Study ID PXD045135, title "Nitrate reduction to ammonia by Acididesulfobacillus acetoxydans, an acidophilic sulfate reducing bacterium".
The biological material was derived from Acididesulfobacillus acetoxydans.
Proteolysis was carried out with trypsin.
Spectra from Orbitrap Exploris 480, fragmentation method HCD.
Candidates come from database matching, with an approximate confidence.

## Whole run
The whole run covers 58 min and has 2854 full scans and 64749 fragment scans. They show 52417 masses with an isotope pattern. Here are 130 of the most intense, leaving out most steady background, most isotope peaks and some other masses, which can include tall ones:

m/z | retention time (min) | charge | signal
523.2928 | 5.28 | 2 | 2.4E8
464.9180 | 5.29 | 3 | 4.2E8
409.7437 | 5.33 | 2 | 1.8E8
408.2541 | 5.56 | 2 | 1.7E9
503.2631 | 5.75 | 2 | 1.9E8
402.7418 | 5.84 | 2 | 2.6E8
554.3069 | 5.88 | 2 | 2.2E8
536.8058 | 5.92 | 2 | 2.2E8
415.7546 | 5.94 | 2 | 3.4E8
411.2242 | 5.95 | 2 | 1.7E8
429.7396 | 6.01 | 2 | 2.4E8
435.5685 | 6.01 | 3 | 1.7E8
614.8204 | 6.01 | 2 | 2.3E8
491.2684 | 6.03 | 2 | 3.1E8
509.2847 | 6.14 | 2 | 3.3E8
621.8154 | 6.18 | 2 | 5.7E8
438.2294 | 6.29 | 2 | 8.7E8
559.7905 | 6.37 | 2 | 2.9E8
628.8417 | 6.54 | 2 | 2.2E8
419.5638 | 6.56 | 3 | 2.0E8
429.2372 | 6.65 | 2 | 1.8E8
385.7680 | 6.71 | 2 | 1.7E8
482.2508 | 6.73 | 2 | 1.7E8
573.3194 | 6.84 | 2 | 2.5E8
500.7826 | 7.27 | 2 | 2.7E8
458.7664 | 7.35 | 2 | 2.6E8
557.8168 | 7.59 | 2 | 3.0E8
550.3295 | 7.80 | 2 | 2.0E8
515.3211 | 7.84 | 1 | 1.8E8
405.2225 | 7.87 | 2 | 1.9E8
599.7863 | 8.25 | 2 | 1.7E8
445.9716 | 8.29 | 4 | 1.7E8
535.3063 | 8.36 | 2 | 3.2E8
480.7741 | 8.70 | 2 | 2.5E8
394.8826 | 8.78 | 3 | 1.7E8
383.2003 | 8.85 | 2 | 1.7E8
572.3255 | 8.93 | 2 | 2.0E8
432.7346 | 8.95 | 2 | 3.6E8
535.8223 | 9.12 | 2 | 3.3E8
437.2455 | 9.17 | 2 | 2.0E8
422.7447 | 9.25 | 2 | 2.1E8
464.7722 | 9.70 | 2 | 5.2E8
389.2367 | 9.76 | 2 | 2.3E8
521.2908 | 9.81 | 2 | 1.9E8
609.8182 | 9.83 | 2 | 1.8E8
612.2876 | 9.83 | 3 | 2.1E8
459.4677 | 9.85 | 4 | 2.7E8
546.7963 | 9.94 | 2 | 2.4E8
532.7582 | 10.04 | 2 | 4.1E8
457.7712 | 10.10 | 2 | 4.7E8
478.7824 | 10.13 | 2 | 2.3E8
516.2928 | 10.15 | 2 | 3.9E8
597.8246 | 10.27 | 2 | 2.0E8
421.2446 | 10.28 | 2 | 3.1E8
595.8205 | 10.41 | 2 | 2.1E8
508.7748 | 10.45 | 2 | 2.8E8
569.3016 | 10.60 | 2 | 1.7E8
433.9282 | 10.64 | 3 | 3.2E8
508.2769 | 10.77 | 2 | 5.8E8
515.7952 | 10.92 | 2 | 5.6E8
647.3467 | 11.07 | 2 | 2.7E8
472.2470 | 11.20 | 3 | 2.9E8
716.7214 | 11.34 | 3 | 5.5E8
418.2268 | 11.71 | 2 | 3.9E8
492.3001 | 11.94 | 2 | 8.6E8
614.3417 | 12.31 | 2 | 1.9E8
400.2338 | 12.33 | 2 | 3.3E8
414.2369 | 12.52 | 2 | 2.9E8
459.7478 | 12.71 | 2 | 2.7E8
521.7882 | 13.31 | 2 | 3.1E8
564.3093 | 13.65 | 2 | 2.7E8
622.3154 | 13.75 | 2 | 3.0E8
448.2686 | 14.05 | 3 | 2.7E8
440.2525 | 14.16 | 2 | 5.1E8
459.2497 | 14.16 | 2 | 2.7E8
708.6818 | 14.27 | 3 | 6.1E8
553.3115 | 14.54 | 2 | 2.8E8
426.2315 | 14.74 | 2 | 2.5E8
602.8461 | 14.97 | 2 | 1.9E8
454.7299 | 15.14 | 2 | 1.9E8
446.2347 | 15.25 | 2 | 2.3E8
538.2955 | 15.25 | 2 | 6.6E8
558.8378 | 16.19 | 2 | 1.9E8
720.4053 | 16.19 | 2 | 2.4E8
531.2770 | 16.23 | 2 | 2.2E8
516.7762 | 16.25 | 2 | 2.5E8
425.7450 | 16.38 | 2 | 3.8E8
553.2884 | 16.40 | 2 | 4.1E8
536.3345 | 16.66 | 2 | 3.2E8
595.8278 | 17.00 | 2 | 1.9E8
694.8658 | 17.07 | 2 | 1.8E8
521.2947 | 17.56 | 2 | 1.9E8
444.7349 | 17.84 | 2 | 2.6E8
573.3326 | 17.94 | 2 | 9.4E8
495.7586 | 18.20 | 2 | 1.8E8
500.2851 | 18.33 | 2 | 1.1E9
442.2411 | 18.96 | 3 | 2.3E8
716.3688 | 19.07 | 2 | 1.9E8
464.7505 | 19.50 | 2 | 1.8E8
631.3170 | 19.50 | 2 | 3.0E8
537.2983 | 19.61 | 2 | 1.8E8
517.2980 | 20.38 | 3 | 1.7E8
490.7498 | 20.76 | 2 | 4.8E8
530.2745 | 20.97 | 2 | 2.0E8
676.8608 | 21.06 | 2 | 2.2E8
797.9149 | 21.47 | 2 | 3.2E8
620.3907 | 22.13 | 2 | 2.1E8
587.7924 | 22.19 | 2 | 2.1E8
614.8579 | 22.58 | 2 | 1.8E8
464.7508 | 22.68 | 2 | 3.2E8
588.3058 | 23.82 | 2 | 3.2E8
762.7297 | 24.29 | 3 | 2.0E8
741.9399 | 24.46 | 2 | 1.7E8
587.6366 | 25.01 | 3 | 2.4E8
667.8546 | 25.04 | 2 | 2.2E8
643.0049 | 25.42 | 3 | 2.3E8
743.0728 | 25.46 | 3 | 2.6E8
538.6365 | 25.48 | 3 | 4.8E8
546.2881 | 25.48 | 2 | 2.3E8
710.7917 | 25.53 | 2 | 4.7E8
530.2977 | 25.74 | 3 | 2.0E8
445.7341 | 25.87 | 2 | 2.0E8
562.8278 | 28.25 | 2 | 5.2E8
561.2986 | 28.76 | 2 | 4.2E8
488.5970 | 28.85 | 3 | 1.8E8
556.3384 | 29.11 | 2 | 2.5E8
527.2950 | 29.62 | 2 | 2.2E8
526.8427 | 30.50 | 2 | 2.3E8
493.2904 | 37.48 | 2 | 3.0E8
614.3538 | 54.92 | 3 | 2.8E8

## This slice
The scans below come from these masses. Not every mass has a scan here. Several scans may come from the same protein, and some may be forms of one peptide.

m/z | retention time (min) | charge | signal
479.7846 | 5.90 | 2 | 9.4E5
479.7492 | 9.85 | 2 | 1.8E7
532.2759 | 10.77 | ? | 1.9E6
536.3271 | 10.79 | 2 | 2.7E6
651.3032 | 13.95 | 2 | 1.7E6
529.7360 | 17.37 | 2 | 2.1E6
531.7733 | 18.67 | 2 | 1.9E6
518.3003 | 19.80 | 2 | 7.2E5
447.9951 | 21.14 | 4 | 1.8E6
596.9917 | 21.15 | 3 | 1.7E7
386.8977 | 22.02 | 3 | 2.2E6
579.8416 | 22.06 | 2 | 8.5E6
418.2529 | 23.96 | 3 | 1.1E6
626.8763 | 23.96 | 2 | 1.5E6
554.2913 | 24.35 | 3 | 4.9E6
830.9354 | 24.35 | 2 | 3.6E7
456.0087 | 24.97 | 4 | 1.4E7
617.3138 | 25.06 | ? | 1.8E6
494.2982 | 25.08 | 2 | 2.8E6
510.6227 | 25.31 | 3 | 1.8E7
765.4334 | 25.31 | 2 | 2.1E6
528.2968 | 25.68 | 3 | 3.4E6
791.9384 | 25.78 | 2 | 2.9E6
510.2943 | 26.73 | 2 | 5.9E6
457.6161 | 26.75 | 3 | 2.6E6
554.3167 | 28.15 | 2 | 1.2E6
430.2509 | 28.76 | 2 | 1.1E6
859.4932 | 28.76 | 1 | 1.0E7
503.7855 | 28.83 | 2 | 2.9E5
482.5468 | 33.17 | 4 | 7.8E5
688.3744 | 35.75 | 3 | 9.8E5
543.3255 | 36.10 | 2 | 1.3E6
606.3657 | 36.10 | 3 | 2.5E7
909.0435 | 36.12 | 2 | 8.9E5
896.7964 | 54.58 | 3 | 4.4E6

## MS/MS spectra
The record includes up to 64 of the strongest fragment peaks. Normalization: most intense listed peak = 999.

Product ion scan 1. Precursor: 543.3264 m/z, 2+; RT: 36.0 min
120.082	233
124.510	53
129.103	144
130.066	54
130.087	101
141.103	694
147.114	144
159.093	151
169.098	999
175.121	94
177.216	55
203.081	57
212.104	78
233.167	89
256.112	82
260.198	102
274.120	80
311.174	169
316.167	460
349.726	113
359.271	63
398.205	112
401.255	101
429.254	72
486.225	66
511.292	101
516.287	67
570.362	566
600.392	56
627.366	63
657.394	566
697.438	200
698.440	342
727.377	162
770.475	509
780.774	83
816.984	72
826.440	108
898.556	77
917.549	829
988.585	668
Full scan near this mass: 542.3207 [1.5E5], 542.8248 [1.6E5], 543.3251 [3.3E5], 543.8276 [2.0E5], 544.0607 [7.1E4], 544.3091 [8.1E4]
Fragment assignments:
b2+ 169.098
y8+ 917.549
a2+ 141.103
y9+ 988.585
y6+ 657.394
y5+ 570.362
y7+ 770.475
b3+ 316.167
Imm-F 120.082
int(PNV) 311.174
b7+ 727.377
y1+ 147.114
y1-H2O+ 129.103
int(SPNV) 398.205
b8+ 826.440
y2+ 260.198
y1-NH3+ 130.087
a4+ 401.255
int(PN) 212.104
b4+ 429.254
b5+ 516.287
y3+ 359.271
ID: PAFLSPNVLK - 0.99

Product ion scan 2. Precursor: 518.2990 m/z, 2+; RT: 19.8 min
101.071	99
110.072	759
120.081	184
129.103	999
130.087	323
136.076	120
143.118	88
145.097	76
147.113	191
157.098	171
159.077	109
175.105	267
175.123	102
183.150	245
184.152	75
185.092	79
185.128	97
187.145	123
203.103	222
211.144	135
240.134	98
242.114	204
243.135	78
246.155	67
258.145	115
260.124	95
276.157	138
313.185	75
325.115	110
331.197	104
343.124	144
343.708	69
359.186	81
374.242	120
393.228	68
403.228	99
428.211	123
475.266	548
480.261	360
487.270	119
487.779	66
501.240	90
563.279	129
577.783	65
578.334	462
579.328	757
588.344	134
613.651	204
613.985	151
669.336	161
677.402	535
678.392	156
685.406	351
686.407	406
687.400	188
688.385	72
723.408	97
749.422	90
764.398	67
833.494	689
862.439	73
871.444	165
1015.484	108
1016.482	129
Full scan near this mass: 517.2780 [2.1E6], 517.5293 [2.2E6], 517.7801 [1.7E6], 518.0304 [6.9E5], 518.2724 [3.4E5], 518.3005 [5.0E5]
Fragment assignments:
y1-H2O+ 129.103
y9+ 833.494
y7+ 677.402
y6+ 578.334
y1-NH3+ 130.087
b2+ 203.103
b3-H2O+ 242.114
y1+ 147.113
Imm-F 120.081
y4+ 374.242
int(TGV) 258.145
int(TGV-H2O) 240.134
b3+ 260.124
b2-H2O+ 185.092
ID: TTGVVGFAGVK - 0.99

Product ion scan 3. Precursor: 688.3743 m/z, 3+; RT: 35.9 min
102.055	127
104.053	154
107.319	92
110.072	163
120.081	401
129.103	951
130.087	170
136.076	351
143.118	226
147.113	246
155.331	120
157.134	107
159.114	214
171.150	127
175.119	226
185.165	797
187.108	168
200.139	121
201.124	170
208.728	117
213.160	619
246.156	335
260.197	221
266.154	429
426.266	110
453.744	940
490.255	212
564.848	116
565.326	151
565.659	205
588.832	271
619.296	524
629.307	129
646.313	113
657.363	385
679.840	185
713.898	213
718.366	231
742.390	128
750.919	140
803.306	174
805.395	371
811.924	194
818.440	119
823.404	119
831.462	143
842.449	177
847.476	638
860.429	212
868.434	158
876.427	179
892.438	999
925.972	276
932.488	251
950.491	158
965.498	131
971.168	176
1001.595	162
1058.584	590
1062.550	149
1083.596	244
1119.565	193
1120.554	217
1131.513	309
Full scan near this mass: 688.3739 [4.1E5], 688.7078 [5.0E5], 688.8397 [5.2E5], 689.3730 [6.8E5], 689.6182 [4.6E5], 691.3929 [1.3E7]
Fragment assignments:
y8+ 892.438
y1-H2O+ 129.103
a2+ 185.165
b2+ 213.160
b10+ 1058.584
y5+ 619.296
Imm-F 120.081
y7+ 805.395
y17++ 925.972
y1+ 147.113
y6+ 718.366
y2+ 260.197
int(SV-CO) 159.114
b14-H2O++ 713.898
y4+ 490.255
y15++ 811.924
y11+ 1119.565
y16++ 876.427
y1-NH3+ 130.087
int(IS) 201.124
int(SV) 187.108
b18-NH3++ 950.491
y10+ 1062.550
b7+ 831.462
Imm-E 102.055
ID: VLVEKFDIGGISSVEDDLK - 0.99

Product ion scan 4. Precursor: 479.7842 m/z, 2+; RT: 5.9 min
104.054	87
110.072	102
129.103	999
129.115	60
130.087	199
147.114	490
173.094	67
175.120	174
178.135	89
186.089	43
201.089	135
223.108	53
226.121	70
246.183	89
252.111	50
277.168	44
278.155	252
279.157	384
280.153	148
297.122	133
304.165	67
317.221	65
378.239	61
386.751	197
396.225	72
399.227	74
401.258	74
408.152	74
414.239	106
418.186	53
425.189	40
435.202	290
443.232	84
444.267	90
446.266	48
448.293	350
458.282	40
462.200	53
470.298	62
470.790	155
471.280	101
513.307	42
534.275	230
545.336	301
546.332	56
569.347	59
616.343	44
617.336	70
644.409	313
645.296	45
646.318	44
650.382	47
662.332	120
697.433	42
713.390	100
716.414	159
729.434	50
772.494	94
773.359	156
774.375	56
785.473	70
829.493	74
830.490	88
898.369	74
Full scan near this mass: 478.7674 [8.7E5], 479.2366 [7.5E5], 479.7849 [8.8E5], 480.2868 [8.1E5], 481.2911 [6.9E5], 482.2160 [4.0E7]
Fragment assignments:
y1-H2O+ 129.103
y1+ 147.114
y6+ 644.409
y5+ 545.336
y1-NH3+ 130.087
y7++ 386.751
b4+ 414.239
b7+ 713.390
y7+ 772.494
y8++ 444.267
y2+ 246.183
int(VVEA) 399.227
b4-H2O+ 396.225
y3+ 317.221
y7-NH3++ 378.239
y4+ 446.266
b5+ 513.307
ID: ADKVVEAVK - 0.99

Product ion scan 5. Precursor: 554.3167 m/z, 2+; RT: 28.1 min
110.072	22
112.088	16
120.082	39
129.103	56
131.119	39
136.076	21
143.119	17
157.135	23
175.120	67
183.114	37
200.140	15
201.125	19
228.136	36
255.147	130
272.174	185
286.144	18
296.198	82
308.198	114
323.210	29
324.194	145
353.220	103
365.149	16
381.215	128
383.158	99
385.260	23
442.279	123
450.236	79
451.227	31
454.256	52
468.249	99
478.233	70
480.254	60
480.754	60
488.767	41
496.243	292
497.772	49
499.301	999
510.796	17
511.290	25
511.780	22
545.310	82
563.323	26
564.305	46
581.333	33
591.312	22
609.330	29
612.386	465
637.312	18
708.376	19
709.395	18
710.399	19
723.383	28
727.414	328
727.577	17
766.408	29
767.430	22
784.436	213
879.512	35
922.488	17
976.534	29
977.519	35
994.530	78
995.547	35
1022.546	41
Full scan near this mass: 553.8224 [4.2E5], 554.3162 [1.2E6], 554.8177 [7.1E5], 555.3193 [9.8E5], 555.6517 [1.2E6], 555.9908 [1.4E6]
Fragment assignments:
y5+ 499.301
y6+ 612.386
y7+ 727.414
b5+ 496.243
y8+ 784.436
y2+ 272.174
b3+ 324.194
y2-NH3+ 255.147
b4+ 381.215
y4+ 442.279
a4+ 353.220
int(N(-17.03)LGD) 383.158
a5+ 468.249
a3+ 296.198
precursor-H2O++ 545.310
y10+ 994.530
b5-H2O+ 478.233
y1+ 175.120
y10++ 497.772
y10-H2O++ 488.767
a2+ 183.114
int(IGG) 228.136
y10-NH3+ 977.519
y9-H2O+ 879.512
a6+ 581.333
y10-H2O+ 976.534
b6+ 609.330
y3+ 385.260
b6-H2O+ 591.312
int(LGD) 286.144
Imm-R-NH3 112.088
ID: LN(-17.03)LGDIGGIPR - 0.70

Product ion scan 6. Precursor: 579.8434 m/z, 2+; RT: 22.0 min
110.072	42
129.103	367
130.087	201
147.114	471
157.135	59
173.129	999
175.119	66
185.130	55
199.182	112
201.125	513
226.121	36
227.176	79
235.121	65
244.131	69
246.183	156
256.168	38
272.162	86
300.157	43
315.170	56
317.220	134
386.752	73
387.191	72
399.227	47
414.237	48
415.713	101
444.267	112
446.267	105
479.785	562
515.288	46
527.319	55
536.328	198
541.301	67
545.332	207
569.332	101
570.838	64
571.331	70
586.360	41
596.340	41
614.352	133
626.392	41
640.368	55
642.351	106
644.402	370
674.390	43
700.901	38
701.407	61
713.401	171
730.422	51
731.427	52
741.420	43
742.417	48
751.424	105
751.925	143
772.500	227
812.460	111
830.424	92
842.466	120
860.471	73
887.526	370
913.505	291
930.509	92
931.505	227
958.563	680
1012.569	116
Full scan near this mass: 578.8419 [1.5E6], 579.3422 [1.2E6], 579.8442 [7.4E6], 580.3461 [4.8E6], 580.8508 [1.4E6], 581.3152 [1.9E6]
Compared with scan 4, this peptide measures about 200.12 Da heavier. The peaks in common include that scan's y2+, y3+, y4+, y5+, y6+, y7+, y7++ and y8++. Moved by the same mass: that scan's b4+ to 614.352 (b6+ here), b7+ to 913.505 (b9+ here).
Fragment assignments:
a2+ 173.129
y9+ 958.563
y9++ 479.785
b2+ 201.125
y1+ 147.114
y6+ 644.402
y8+ 887.526
y1-H2O+ 129.103
b9+ 913.505
y7+ 772.500
y5+ 545.332
y1-NH3+ 130.087
y10++ 536.328
y2+ 246.183
y3+ 317.220
b6+ 614.352
b8+ 842.466
b10+ 1012.569
y8++ 444.267
y4+ 446.267
b3+ 272.162
y7++ 386.752
b4+ 387.191
precursor-NH3++ 571.331
int(DK) 244.131
precursor-H2O++ 570.838
int(LA-CO) 157.135
int(ADK) 315.170
int(LA) 185.130
y5-H2O+ 527.319
int(ADKV) 414.237
int(VVEA) 399.227
b5+ 515.288
int(LAD) 300.157
y6-H2O+ 626.392
b6-H2O+ 596.340
a6+ 586.360
ID: SLADKVVEAVK - 0.99

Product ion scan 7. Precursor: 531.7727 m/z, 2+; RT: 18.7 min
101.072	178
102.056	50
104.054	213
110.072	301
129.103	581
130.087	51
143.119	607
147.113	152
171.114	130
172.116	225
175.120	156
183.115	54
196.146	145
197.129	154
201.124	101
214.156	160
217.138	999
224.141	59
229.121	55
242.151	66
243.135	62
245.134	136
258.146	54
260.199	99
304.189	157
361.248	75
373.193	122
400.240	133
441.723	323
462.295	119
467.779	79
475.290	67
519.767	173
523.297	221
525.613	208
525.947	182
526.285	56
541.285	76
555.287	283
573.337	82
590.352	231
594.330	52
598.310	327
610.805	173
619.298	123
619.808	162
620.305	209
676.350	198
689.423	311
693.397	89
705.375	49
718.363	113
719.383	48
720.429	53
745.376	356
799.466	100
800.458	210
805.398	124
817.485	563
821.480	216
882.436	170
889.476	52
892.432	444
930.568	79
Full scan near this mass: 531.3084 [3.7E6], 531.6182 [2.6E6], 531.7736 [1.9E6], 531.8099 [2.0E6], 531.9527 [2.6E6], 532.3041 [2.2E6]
Compared with scan 3, this peptide measures about 1000.57 Da lighter. Recurring here: that scan's y1+, y2+, y5+, y6+, y7+ and y8+.
Fragment assignments:
a2+ 143.119
y1-H2O+ 129.103
y8+ 892.432
y1+ 147.113
b2+ 171.114
y7+ 805.398
y5+ 619.298
y6+ 718.363
y2+ 260.199
b3+ 258.146
y1-NH3+ 130.087
Imm-E 102.056
ID: GISSVEDDLK - 0.90

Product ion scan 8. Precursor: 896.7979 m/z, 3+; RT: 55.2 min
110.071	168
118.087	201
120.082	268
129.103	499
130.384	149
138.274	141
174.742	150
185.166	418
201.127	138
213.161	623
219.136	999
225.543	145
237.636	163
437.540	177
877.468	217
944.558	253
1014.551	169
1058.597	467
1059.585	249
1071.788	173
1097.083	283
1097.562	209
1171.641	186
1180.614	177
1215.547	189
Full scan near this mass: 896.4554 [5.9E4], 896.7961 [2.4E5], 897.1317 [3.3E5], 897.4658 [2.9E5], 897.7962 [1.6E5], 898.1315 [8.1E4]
Fragment assignments:
y2+ 219.136
b2+ 213.161
b10+ 1058.597
a2+ 185.166
Imm-F 120.082
b8+ 944.558
y1+ 118.087
y2-H2O+ 201.127
ID: VLVEKFDIGGISSVEDDLKM(+15.99)FMTV - 0.45; alternatively VLVEKFDIGGISSVEDDLKMFM(+15.99)TV - 0.15
Localization is not certain.

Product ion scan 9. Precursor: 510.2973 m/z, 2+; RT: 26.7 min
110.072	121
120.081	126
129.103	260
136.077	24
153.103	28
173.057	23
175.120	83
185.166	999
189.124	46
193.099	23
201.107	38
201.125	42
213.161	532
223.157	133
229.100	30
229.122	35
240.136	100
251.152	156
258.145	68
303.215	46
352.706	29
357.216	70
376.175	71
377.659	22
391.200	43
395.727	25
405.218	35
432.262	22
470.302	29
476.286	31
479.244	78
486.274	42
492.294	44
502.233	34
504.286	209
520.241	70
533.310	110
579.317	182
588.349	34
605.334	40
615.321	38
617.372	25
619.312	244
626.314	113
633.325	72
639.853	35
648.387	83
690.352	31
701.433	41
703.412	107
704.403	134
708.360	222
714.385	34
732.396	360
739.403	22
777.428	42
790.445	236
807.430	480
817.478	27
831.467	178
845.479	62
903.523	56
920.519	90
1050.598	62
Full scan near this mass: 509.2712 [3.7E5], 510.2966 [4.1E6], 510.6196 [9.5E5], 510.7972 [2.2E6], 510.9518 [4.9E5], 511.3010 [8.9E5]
Fragment assignments:
a2+ 185.166
b2+ 213.161
y7+ 807.430
y6+ 708.360
int(VEKF) 504.286
y5+ 579.317
b7+ 831.467
Imm-F 120.081
int(EK-H2O) 240.136
y8+ 920.519
int(EKFD) 520.241
int(VEK) 357.216
int(EK) 258.145
y2+ 189.124
int(KFD) 391.200
int(EKF) 405.218
y6-H2O+ 690.352
int(LVEK) 470.302
ID: VLVEKFDIG - 0.99

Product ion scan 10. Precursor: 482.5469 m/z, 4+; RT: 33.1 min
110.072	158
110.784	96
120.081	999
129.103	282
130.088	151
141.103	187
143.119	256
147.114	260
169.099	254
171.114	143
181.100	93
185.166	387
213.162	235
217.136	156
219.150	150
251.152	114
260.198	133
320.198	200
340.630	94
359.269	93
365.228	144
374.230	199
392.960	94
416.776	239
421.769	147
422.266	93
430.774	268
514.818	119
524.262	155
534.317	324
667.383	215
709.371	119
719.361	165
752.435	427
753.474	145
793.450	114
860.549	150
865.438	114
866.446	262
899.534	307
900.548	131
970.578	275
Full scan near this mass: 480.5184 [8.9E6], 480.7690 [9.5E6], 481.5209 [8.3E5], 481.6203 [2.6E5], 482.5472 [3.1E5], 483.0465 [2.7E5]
Fragment assignments:
Imm-F 120.081
int(VL-CO) 185.166
y10++ 534.317
y8+ 899.534
y1-H2O+ 129.103
y9+ 970.578
b8++ 430.774
y1+ 147.114
int(LG-CO) 143.119
int(PA) 169.099
int(VL) 213.162
y6++ 320.198
b7++ 374.230
int(PA-CO) 141.103
Imm-H 110.072
y1-NH3+ 130.088
b8+ 860.549
b8-H2O++ 421.769
b7-H2O++ 365.228
int(LG) 171.114
y2+ 260.198
b10++ 514.818
int(IH) 251.152
y3+ 359.269
b8-NH3++ 422.266
ID: KIHLGPTLPAFLS(-18.01)PNVLK - 0.35

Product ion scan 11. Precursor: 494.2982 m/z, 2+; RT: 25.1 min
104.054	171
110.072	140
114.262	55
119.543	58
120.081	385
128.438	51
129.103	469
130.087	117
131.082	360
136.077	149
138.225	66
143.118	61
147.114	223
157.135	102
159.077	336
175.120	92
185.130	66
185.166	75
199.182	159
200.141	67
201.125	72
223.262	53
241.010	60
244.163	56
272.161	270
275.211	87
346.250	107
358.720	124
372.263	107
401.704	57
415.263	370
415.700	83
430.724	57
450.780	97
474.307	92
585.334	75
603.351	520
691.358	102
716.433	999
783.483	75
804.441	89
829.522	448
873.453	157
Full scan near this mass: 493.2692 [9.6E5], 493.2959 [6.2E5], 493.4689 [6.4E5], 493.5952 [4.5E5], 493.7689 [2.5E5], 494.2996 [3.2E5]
Fragment assignments:
y6+ 716.433
y5+ 603.351
y1-H2O+ 129.103
y7+ 829.522
y7++ 415.263
a2+ 131.082
b2+ 159.077
b3+ 272.161
y1+ 147.114
y6++ 358.720
y1-NH3+ 130.087
y3+ 346.250
int(AI-CO) 157.135
y8++ 450.780
y4+ 474.307
y2+ 275.211
y5-H2O+ 585.334
int(AK) 200.141
int(AI) 185.130
a3+ 244.163
ID: SAIIEQAKK - 0.99

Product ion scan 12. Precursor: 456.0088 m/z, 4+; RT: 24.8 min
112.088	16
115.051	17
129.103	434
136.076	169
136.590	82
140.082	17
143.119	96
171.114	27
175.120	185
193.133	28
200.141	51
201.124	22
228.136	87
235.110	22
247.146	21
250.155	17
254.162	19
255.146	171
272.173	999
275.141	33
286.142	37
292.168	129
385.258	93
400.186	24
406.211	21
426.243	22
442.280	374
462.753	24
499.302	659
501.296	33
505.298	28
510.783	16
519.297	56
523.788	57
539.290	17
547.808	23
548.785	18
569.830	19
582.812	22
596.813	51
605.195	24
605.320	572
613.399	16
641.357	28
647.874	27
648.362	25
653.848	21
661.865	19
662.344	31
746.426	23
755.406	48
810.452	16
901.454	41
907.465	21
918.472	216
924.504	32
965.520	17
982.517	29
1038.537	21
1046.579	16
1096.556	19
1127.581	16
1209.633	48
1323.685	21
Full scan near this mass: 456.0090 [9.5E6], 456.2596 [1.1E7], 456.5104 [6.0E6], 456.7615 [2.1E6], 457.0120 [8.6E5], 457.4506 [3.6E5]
Fragment assignments:
y2+ 272.173
y5+ 499.302
b10++ 605.320
y4+ 442.280
y1+ 175.120
y2-NH3+ 255.146
Imm-Y 136.076
b2+ 292.168
int(LG-CO) 143.119
y3+ 385.258
int(LN) 228.136
y2++ 136.590
b8++ 519.297
int(LN-CO) 200.141
b10+ 1209.633
int(LGD) 286.142
b2-NH3+ 275.141
b7+ 924.504
y3++ 193.133
int(LG) 171.114
b7++ 462.753
int(NLGD) 400.186
b9++ 547.808
b7-NH3+ 907.465
int(KYN) 406.211
y2-H2O+ 254.162
b11++ 661.865
int(GG) 115.051
b9-NH3++ 539.290
y5++ 250.155
b8-NH3++ 510.783
b6+ 810.452
Imm-R-NH3 112.088
ID: YKYNKLNLGDIGGIPR - 0.98

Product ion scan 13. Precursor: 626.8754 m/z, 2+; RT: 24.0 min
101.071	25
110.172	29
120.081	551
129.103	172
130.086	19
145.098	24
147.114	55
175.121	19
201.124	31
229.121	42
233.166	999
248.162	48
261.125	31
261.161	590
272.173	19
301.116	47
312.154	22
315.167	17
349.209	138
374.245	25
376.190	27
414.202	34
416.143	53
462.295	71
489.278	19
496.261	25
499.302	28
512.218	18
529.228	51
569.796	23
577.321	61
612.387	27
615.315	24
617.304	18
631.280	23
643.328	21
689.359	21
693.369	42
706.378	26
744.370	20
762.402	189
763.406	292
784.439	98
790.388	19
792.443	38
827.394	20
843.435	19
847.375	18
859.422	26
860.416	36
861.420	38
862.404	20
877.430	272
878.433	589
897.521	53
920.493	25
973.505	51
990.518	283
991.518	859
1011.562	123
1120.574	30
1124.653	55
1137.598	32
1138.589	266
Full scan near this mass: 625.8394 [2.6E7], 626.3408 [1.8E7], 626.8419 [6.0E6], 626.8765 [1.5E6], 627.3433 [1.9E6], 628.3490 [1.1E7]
Compared with scan 12, the neutral mass is about 568.27 Da lighter. The peaks in common include scan 12's y1+, y2+ and y5+.
Fragment assignments:
y10+ 1011.562
y8+ 784.439
y11+ 1124.653
y9+ 897.521
y5+ 499.302
y6+ 612.387
y2+ 272.173
y1+ 175.121
ID: KLNLGDIGGIPR - 0.90

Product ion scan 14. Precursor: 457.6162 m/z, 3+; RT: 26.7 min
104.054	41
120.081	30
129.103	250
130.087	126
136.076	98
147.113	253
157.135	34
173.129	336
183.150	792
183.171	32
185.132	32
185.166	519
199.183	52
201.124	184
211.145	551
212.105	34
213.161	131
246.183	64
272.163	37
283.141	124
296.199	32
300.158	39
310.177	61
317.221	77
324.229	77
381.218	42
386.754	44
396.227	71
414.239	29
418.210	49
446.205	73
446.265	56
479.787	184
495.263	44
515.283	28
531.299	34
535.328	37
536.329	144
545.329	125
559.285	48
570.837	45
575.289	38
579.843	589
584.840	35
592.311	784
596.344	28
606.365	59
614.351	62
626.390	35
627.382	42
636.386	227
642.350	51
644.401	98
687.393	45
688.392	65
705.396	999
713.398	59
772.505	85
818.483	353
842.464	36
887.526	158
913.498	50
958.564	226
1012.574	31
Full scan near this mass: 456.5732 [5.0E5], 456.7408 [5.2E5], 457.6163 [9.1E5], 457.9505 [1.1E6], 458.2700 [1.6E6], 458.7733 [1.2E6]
Relative to scan 6, this peptide measures about 212.15 Da heavier. The peaks in common include that scan's y5+, y6+, y7+, y7++, y8+, y9+, y9++ and y10++.
Fragment assignments:
y11++ 579.843
a2+ 185.166
y1+ 147.113
y1-H2O+ 129.103
y12++ 636.386
y9+ 958.564
y9++ 479.787
y8+ 887.526
y10++ 536.329
b2+ 213.161
y1-NH3+ 130.087
y5+ 545.329
y6+ 644.401
y7+ 772.505
y3+ 317.221
y2+ 246.183
y4+ 446.265
y11-H2O++ 570.837
y7++ 386.754
y6-NH3+ 627.382
int(LAD) 300.158
int(SLA) 272.163
y6-H2O+ 626.390
int(ADKV) 414.239
ID: VLSLADKVVEAVK - 0.99

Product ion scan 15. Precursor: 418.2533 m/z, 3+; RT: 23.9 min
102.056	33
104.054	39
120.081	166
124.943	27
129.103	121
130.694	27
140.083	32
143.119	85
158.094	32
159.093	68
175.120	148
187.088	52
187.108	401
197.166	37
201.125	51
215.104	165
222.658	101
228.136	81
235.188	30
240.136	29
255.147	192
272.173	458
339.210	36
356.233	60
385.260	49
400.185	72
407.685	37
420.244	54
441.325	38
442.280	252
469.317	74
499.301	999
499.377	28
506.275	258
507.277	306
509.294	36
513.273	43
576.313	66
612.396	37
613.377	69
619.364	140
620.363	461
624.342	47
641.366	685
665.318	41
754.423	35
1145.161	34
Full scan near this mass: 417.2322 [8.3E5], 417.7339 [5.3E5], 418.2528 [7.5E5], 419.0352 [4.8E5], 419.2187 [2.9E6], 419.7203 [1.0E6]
The same neutral mass as scan 13, in a different charge state and at about the same time. Shared peaks include scan 13's y1+, y2+ and y5+.
Fragment assignments:
y5+ 499.301
b6+ 641.366
y2+ 272.173
y4+ 442.280
y2-NH3+ 255.147
y1+ 175.120
int(LN) 228.136
b4+ 469.317
int(NLGD) 400.185
b3+ 356.233
y3+ 385.260
b6-NH3+ 624.342
y1-NH3+ 158.094
ID: KLNLGDIGGIPR - 0.99

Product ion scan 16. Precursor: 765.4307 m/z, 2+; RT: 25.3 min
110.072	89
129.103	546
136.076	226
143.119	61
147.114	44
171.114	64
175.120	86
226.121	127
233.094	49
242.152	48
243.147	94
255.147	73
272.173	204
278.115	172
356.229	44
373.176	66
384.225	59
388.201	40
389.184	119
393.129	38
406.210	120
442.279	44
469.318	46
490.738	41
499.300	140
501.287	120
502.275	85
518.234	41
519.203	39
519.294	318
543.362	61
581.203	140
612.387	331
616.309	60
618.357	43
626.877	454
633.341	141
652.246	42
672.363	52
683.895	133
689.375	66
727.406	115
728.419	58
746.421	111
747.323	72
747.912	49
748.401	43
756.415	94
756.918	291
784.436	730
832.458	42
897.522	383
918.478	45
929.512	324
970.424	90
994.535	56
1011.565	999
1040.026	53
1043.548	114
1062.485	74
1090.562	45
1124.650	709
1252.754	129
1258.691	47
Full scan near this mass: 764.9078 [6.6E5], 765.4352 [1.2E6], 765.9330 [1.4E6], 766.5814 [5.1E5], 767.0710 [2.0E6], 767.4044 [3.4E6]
Compared with scan 15, this peptide measures about 277.11 Da heavier. Shared peaks include that scan's y1+, y2+, y4+ and y5+. Shifted by that mass: scan 15's b3+ to 633.341 (b5+ here), b4+ to 746.421 (b6+ here), b6+ to 918.478 (b8+ here).
Fragment assignments:
y10+ 1011.565
y8+ 784.436
y11+ 1124.650
y12++ 626.877
y9+ 897.522
y6+ 612.387
b4+ 519.294
precursor-NH3++ 756.918
Imm-Y 136.076
y2+ 272.173
b2+ 278.115
b5+ 633.341
y5+ 499.300
y13++ 683.895
y12+ 1252.754
b3+ 406.210
b4-H2O+ 501.287
b3-NH3+ 389.184
y7+ 727.406
b6+ 746.421
int(NK) 243.147
y1+ 175.120
b4-NH3+ 502.275
y2-NH3+ 255.147
int(LG) 171.114
int(LG-CO) 143.119
b5-NH3+ 616.309
b6-H2O+ 728.419
y10-NH3+ 994.535
b12+ 1258.691
int(KLNL) 469.318
b8+ 918.478
y4+ 442.279
int(NKL) 356.229
y12-NH3++ 618.357
b3-H2O+ 388.201
ID: YNKLNLGDIGGIPR - 0.99
Further peaks fit a co-eluting peptide: SDLGLNPSSDGVVIR (2+, m/z 764.91): b4+ 373.176, y5+ 543.362, y8+ 832.458, y9+ 929.512, y10+ 1043.548

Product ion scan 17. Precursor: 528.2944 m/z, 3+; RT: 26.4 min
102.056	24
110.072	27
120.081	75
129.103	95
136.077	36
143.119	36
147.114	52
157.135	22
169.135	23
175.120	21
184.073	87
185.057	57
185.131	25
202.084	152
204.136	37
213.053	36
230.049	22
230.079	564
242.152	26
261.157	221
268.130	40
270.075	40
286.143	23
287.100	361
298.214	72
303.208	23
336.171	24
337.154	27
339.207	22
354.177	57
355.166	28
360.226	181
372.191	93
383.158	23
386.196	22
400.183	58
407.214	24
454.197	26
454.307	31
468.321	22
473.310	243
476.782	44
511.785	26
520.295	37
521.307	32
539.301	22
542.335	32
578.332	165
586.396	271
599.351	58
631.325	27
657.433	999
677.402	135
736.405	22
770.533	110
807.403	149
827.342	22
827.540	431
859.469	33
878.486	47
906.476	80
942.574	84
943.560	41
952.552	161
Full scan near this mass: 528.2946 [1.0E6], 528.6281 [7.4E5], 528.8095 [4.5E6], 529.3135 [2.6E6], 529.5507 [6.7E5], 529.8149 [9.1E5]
Against scan 2, the neutral mass is about 547.28 Da heavier. Recurring here: that scan's y1+, y6+ and y7+. Moved by the same mass: scan 2's b3+ to 807.403 (b7+ here).
Fragment assignments:
y5++ 261.157
y6+ 578.332
b7+ 807.403
y7+ 677.402
y1-H2O+ 129.103
b8+ 906.476
Imm-F 120.081
y1+ 147.114
Imm-Y 136.077
y5+ 521.307
b5-H2O+ 631.325
y3+ 303.208
y7++ 339.207
ID: DRLYTTGVVGFAGVK - 0.90
Further peaks fit a co-eluting peptide: NDGIAILVGGK (2+, m/z 528.81): y2+ 204.136, b2+ 230.079, b3+ 287.100, y4+ 360.226, b4+ 400.183, y5+ 473.310, y6+ 586.396, y7+ 657.433, y9+ 827.540

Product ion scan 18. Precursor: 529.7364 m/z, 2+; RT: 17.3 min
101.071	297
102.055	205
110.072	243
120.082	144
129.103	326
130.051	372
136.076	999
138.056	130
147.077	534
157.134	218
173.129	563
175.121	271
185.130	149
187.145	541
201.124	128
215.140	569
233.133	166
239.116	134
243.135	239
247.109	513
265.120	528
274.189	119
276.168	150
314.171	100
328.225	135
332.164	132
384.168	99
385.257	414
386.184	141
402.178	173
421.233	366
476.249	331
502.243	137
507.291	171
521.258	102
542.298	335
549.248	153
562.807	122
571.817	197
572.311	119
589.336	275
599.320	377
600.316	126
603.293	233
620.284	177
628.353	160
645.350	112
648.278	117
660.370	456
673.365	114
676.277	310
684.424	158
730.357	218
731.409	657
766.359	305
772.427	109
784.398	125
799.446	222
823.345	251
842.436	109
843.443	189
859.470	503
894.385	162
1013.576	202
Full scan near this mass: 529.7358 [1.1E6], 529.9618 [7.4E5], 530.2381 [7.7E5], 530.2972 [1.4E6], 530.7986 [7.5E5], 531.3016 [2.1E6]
Fragment assignments:
Imm-Y 136.076
y1+ 147.077
a2+ 265.120
y1-NH3+ 130.051
b5-H2O+ 676.277
y6+ 766.359
Imm-Q 101.071
b6-H2O+ 823.345
Imm-H 110.072
y5+ 603.293
a1+ 102.055
int(YTH) 402.178
b7-H2O+ 894.385
int(YTHF) 549.248
Imm-F 120.082
int(THF) 386.184
y4+ 502.243
int(YTH-H2O) 384.168
ID: EYYTHFAQ - 0.98

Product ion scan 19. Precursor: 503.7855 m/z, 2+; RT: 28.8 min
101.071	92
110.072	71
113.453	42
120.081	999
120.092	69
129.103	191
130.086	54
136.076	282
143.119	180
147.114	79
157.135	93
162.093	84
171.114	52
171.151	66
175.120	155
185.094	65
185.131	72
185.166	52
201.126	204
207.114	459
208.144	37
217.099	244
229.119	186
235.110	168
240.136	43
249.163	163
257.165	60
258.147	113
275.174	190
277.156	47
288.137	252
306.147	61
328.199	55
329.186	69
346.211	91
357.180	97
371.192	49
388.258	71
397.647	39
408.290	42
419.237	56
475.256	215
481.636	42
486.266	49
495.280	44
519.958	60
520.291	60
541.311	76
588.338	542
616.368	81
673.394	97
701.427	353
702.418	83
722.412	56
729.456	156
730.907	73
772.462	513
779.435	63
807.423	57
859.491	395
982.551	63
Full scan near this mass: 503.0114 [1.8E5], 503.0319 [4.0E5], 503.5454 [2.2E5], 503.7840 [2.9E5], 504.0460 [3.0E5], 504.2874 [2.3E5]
Fragment assignments:
Imm-F 120.081
y5+ 588.338
y7+ 772.462
a2+ 207.114
y8+ 859.491
y6+ 701.427
b3-H2O+ 288.137
b2-H2O+ 217.099
y4+ 475.256
y2-NH3+ 201.126
y1-H2O+ 129.103
b2+ 235.110
int(AI-CO) 157.135
Imm-Q 101.071
y3+ 346.211
y1+ 147.114
int(AI) 185.131
y3-NH3+ 329.186
b3+ 306.147
b4+ 419.237
y3-H2O+ 328.199
y1-NH3+ 130.086
int(IEQ) 371.192
ID: FSAIIEQAK - 0.98

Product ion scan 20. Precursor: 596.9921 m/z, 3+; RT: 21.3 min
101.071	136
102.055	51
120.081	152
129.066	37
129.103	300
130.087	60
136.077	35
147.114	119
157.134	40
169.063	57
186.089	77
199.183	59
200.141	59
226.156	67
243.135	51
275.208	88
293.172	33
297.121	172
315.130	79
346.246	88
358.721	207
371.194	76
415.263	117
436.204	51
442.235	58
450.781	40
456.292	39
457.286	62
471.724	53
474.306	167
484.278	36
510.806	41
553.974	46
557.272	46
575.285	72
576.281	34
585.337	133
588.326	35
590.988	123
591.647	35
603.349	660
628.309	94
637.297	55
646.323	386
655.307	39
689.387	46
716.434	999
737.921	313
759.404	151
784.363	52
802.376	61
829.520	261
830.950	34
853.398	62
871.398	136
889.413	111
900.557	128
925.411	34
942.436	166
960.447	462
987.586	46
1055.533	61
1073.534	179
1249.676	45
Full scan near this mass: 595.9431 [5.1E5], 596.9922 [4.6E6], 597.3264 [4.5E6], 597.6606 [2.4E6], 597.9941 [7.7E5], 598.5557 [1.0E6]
Relative to scan 11, this peptide measures about 801.37 Da heavier. Shared peaks include that scan's y3+, y4+, y5+, y6+, y6++, y7+, y7++ and y8++. Shifted by that mass: that scan's b2+ to 960.447 (b9+ here), b3+ to 1073.534 (b10+ here).
Fragment assignments:
y6+ 716.434
y5+ 603.349
b9+ 960.447
int(PKDFSA) 646.323
y13++ 737.921
y1-H2O+ 129.103
y7+ 829.520
y6++ 358.721
b10+ 1073.534
b3-H2O+ 297.121
y4+ 474.306
b9-H2O+ 942.436
Imm-F 120.081
Imm-Q 101.071
b8-H2O+ 871.398
y5-H2O+ 585.337
y8+ 900.557
precursor-H2O+++ 590.988
y1+ 147.114
y7++ 415.263
b8+ 889.413
y2+ 275.208
y3+ 346.246
b3+ 315.130
int(GQ) 186.089
int(IEQ) 371.194
int(PKDFS) 575.285
int(PK) 226.156
b7+ 802.376
y1-NH3+ 130.087
int(AK) 200.141
int(IEQA) 442.235
b2-H2O+ 169.063
b6-H2O+ 637.297
b9-H2O++ 471.724
b7-H2O+ 784.363
int(IE) 243.135
a1+ 102.055
b8-H2O++ 436.204
y12++ 689.387
y9+ 987.586
y15+++ 553.974
y11+ 1249.676
y8++ 450.781
b6+ 655.307
y4-H2O+ 456.292
int(IIEQ) 484.278
y5-H2O++ 293.172
ID: EGQPKDFSAIIEQAKK - 0.99

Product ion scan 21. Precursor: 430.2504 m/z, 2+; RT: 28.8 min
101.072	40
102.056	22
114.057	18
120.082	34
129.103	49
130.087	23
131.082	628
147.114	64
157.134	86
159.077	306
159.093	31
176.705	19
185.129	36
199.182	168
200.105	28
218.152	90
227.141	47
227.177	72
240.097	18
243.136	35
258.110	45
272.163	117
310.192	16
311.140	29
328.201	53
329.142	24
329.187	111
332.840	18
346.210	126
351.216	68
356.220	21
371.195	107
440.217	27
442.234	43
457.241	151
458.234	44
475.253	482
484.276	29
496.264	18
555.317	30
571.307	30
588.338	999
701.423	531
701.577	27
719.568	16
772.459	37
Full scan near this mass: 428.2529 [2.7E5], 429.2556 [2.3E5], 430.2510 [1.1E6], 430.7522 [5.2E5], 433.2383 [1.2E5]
Compared with scan 11, this peptide measures about 128.10 Da lighter. The peaks in common include that scan's b2+, b3+ and y1+. Moved by the same mass: scan 11's y3+ to 218.152 (y2+ here), y4+ to 346.210 (y3+ here), y5+ to 475.253 (y4+ here), y6+ to 588.338 (y5+ here), y7+ to 701.423 (y6+ here).
Fragment assignments:
y5+ 588.338
a2+ 131.082
y6+ 701.423
y4+ 475.253
b2+ 159.077
int(II-CO) 199.182
y4-H2O+ 457.241
y3+ 346.210
b3+ 272.163
y3-NH3+ 329.187
int(IEQ) 371.195
y2+ 218.152
int(AI-CO) 157.134
int(II) 227.177
y6++ 351.216
y1+ 147.114
y3-H2O+ 328.201
y1-H2O+ 129.103
int(EQ) 258.110
int(IEQA) 442.234
Imm-Q 101.072
y7+ 772.459
int(AI) 185.129
int(IE) 243.136
y5-NH3+ 571.307
int(IIEQ) 484.276
int(QA) 200.105
y1-NH3+ 130.087
Imm-E 102.056
int(IIE) 356.220
ID: SAIIEQAK - 0.99

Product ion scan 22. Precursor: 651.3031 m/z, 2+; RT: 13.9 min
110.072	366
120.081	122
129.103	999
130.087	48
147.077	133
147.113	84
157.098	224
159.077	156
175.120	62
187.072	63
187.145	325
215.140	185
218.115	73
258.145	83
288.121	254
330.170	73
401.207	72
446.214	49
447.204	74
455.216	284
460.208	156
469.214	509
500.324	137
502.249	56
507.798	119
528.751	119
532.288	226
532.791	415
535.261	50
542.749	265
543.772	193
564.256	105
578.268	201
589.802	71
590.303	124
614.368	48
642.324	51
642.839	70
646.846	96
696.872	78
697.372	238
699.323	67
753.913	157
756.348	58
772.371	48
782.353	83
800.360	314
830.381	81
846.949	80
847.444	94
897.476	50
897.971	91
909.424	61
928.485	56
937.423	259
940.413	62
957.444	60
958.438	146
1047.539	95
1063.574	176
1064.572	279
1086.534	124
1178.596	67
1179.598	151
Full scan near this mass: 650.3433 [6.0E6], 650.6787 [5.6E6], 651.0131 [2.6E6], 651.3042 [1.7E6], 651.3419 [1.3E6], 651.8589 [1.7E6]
Fragment assignments:
b7++ 469.214
Imm-H 110.072
b6+ 800.360
b8++ 542.749
b7+ 937.423
b9++ 578.268
b7-H2O++ 460.208
y1+ 147.077
Imm-F 120.081
b6-H2O+ 782.353
y2+ 218.115
a7+ 909.424
y4+ 502.249
a6+ 772.371
ID: SREYYTHFAQ - 0.98

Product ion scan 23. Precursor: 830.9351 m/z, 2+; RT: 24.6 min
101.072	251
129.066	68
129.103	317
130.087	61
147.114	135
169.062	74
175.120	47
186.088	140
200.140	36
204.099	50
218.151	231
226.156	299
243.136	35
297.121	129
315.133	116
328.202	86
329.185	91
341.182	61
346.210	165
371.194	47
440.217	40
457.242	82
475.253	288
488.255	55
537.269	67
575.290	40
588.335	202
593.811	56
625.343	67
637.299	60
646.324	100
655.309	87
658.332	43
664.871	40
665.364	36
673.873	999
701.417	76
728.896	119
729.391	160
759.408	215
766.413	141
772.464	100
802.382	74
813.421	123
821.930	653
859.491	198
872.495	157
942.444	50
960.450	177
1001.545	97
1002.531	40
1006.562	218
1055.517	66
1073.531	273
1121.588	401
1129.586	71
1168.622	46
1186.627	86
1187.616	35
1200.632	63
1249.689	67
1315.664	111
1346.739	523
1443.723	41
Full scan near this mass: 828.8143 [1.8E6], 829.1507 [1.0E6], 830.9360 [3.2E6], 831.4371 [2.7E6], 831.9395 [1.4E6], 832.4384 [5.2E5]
Against scan 20, the neutral mass is about 128.10 Da lighter. Shared peaks include scan 20's b3+, b6+, b7+, b9+, b10+ and y1+. Shifted by that mass: scan 20's y3+ to 218.151 (y2+ here), y4+ to 346.210 (y3+ here), y5+ to 475.253 (y4+ here), y6+ to 588.335 (y5+ here), y7+ to 701.417 (y6+ here).
Fragment assignments:
y12++ 673.873
precursor-H2O++ 821.930
y12+ 1346.739
y10+ 1121.588
y1-H2O+ 129.103
int(PK) 226.156
y4+ 475.253
b10+ 1073.531
Imm-Q 101.072
y2+ 218.151
y9+ 1006.562
y5+ 588.335
y8+ 859.491
b9+ 960.450
y3+ 346.210
y13-NH3++ 729.391
y14++ 766.413
int(GQ) 186.088
y1+ 147.114
b3-H2O+ 297.121
y13-H2O++ 728.896
b3+ 315.133
b12+ 1315.664
int(PKDFSA) 646.324
y7+ 772.464
y3-NH3+ 329.185
b6+ 655.309
y3-H2O+ 328.202
b11+ 1186.627
y4-H2O+ 457.242
y6+ 701.417
b7+ 802.382
b2-H2O+ 169.062
y11+ 1249.689
y11++ 625.343
b10++ 537.269
b10-H2O+ 1055.517
int(PKD) 341.182
y1-NH3+ 130.087
b6-H2O+ 637.299
b11++ 593.811
int(PKDF) 488.255
b9-H2O+ 942.444
int(IEQ) 371.194
b12++ 658.332
b13+ 1443.723
y12-H2O++ 664.871
y12-NH3++ 665.364
y2-H2O+ 200.140
int(IE) 243.136
ID: EGQPKDFSAIIEQAK - 0.99

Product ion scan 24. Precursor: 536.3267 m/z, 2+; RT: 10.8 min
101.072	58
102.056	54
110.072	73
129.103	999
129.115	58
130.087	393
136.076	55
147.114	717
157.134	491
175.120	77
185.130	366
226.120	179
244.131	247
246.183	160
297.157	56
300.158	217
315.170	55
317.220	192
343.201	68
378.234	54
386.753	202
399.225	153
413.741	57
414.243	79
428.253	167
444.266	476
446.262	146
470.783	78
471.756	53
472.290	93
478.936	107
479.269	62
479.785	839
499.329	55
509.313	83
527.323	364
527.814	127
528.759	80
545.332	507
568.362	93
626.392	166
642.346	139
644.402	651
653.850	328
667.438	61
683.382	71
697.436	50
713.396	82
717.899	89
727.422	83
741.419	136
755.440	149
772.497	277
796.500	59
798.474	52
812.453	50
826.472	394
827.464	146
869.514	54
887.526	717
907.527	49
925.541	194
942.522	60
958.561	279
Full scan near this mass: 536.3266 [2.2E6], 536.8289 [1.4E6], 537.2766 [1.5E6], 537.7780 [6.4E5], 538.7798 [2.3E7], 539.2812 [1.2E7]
Relative to scan 6, the neutral mass is about 87.03 Da lighter. Recurring here: scan 6's y5+, y6+, y7+, y7++, y8+, y8++, y9+ and y9++. Shifted by that mass: scan 6's b3+ to 185.130 (b2+ here), b4+ to 300.158 (b3+ here), b5+ to 428.253 (b4+ here), b6+ to 527.323 (b5+ here), b8+ to 755.440 (b7+ here).
Fragment assignments:
y1-H2O+ 129.103
y9++ 479.785
y8+ 887.526
y1+ 147.114
y6+ 644.402
y5+ 545.332
a2+ 157.134
y8++ 444.266
b8+ 826.472
y1-NH3+ 130.087
b2+ 185.130
b5+ 527.323
y9+ 958.561
y7+ 772.497
int(DK) 244.131
b3+ 300.158
y7++ 386.753
b9+ 925.541
y3+ 317.220
b4+ 428.253
b6+ 626.392
y2+ 246.183
int(VVEA) 399.225
b7+ 755.440
y4+ 446.262
precursor-NH3++ 527.814
b5-H2O+ 509.313
y9-H2O++ 470.783
int(DKV) 343.201
b8++ 413.741
int(ADK) 315.170
a5+ 499.329
Imm-E 102.056
y8-H2O+ 869.514
a8+ 798.474
b9-H2O+ 907.527
ID: LADKVVEAVK - 0.99

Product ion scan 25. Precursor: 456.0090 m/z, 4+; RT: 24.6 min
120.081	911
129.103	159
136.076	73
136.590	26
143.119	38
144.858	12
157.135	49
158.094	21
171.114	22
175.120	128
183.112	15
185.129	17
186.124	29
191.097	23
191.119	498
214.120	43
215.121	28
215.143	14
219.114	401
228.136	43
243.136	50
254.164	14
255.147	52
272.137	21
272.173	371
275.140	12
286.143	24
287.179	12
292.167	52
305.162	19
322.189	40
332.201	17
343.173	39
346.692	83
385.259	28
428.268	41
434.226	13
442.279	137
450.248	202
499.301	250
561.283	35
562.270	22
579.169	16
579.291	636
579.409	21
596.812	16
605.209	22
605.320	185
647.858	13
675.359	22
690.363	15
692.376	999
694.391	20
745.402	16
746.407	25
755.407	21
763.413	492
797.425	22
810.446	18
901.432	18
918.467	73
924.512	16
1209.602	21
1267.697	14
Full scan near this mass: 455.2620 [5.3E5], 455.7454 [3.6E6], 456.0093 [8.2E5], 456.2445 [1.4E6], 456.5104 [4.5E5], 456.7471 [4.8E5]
The same precursor as scan 12 and at about the same time. The peaks in common include scan 12's b2+, b10++, y1+, y2+, y2++, y3+, y4+ and y5+.
Fragment assignments:
b3-H2O++ 219.114
y2+ 272.173
y5+ 499.301
b10++ 605.320
y4+ 442.279
y1+ 175.120
Imm-Y 136.076
y2-NH3+ 255.147
b2+ 292.167
int(IGG) 228.136
y3+ 385.259
y2++ 136.590
int(LGD) 286.143
y1-NH3+ 158.094
b10-NH3++ 596.812
y2-H2O+ 254.164
b2-NH3+ 275.140
ID: YKYNKLNLGDIGGIPR - 0.99
Further peaks fit a co-eluting peptide: FAIEQFR (2+, m/z 455.75): y2+ 322.189, b3+ 332.201, y3+ 450.248, y4+ 579.291, y5+ 692.376, y6+ 763.413

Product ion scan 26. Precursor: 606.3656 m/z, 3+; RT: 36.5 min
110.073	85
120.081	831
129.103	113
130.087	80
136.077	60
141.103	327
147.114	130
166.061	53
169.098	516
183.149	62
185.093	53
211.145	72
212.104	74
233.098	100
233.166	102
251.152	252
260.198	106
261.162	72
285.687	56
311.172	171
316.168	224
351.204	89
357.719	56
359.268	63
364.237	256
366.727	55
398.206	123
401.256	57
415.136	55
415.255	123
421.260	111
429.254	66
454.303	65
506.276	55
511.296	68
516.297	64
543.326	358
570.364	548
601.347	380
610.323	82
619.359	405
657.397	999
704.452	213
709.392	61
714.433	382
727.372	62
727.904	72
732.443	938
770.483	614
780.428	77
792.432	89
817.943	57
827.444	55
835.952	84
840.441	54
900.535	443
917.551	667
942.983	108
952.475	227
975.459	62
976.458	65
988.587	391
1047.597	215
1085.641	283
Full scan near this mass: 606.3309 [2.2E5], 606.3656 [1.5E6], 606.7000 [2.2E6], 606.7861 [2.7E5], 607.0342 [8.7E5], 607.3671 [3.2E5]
Relative to scan 1, this peptide measures about 731.44 Da heavier. The two peak together, so the shorter may have broken off the longer in the ion source. Recurring here: that scan's y1+, y2+, y3+, y5+, y6+, y7+, y8+ and y9+. Shifted by that mass: that scan's b2+ to 900.535 (b9+ here), b3+ to 1047.597 (b10+ here).
Fragment assignments:
y6+ 657.397
b7+ 732.443
Imm-F 120.081
y8+ 917.551
y7+ 770.483
y5+ 570.364
int(PA) 169.098
b9+ 900.535
b6+ 619.359
y9+ 988.587
b7-H2O+ 714.433
b6-H2O+ 601.347
y10++ 543.326
int(PA-CO) 141.103
y10+ 1085.641
b3+ 364.237
b2+ 251.152
int(PAF) 316.168
b10+ 1047.597
a7+ 704.452
int(PNV) 311.172
y1+ 147.114
b8++ 415.255
int(SPNV) 398.206
y1-H2O+ 129.103
b4+ 421.260
y2+ 260.198
int(FL-CO) 233.166
Imm-H 110.073
y1-NH3+ 130.087
int(PN) 212.104
int(LP) 211.145
int(FL) 261.162
int(LPAF) 429.254
y3+ 359.268
int(LP-CO) 183.149
b7-H2O++ 357.719
y5++ 285.687
b7++ 366.727
int(SP) 185.093
ID: IHLGPTLPAFLSPNVLK - 0.99

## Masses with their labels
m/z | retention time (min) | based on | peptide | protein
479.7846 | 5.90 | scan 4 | ADKVVEAVK | hcp
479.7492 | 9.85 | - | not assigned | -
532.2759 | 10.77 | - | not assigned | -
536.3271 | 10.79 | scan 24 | LADKVVEAVK | hcp
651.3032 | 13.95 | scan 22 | SREYYTHFAQ | hcp
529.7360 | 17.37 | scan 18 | EYYTHFAQ | hcp
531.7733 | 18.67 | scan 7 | GISSVEDDLK | hcp
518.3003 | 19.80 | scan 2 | TTGVVGFAGVK | hcp
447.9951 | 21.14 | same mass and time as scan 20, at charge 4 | EGQPKDFSAIIEQAKK | hcp
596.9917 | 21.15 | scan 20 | EGQPKDFSAIIEQAKK | hcp
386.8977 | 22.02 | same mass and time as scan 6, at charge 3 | SLADKVVEAVK | hcp
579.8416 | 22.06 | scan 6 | SLADKVVEAVK | hcp
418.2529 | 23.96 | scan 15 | KLNLGDIGGIPR | hcp
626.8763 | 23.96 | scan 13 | KLNLGDIGGIPR | hcp
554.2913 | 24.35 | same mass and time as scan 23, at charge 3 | EGQPKDFSAIIEQAK | hcp
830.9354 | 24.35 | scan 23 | EGQPKDFSAIIEQAK | hcp
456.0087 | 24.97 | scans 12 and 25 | YKYNKLNLGDIGGIPR | hcp
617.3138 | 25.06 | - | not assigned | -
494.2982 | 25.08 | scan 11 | SAIIEQAKK | hcp
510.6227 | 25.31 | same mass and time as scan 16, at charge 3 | YNKLNLGDIGGIPR | hcp
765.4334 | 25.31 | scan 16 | YNKLNLGDIGGIPR | hcp
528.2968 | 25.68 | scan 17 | DRLYTTGVVGFAGVK | hcp
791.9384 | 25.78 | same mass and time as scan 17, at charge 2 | DRLYTTGVVGFAGVK | hcp
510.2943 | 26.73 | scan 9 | VLVEKFDIG | hcp
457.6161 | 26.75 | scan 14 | VLSLADKVVEAVK | hcp
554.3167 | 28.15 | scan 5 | LN(-17.03)LGDIGGIPR (uncertain) | hcp, if the peptide is right
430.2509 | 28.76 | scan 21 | SAIIEQAK | hcp
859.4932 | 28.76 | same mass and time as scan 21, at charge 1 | SAIIEQAK | hcp
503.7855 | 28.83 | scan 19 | FSAIIEQAK | hcp
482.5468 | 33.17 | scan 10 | KIHLGPTLPAFLS(-18.01)PNVLK (only a guess) | hcp, if the peptide is right
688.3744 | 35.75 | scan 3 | VLVEKFDIGGISSVEDDLK | hcp
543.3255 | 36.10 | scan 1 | PAFLSPNVLK | hcp
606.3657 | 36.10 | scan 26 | IHLGPTLPAFLSPNVLK | hcp
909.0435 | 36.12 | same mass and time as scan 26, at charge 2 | IHLGPTLPAFLSPNVLK | hcp
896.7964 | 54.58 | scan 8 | VLVEKFDIGGISSVEDDLKM(+15.99)FMTV (only a guess) | hcp, if the peptide is right

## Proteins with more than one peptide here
- Scans 1, 2, 3, 4, 6, 7, 9, 11, 12, 13, 14, 15, 16, 17, 18, 19, 20, 21, 22, 23, 24, 25 and 26: 21 peptides of Hydroxylamine reductase (hcp, A0A8S0W699). These scans cover residues 321-335, 342-357, 378-390, 409-418, 434-449 and 509-544 of its 549 residues. Scans 5, 8 and 10 may belong here too.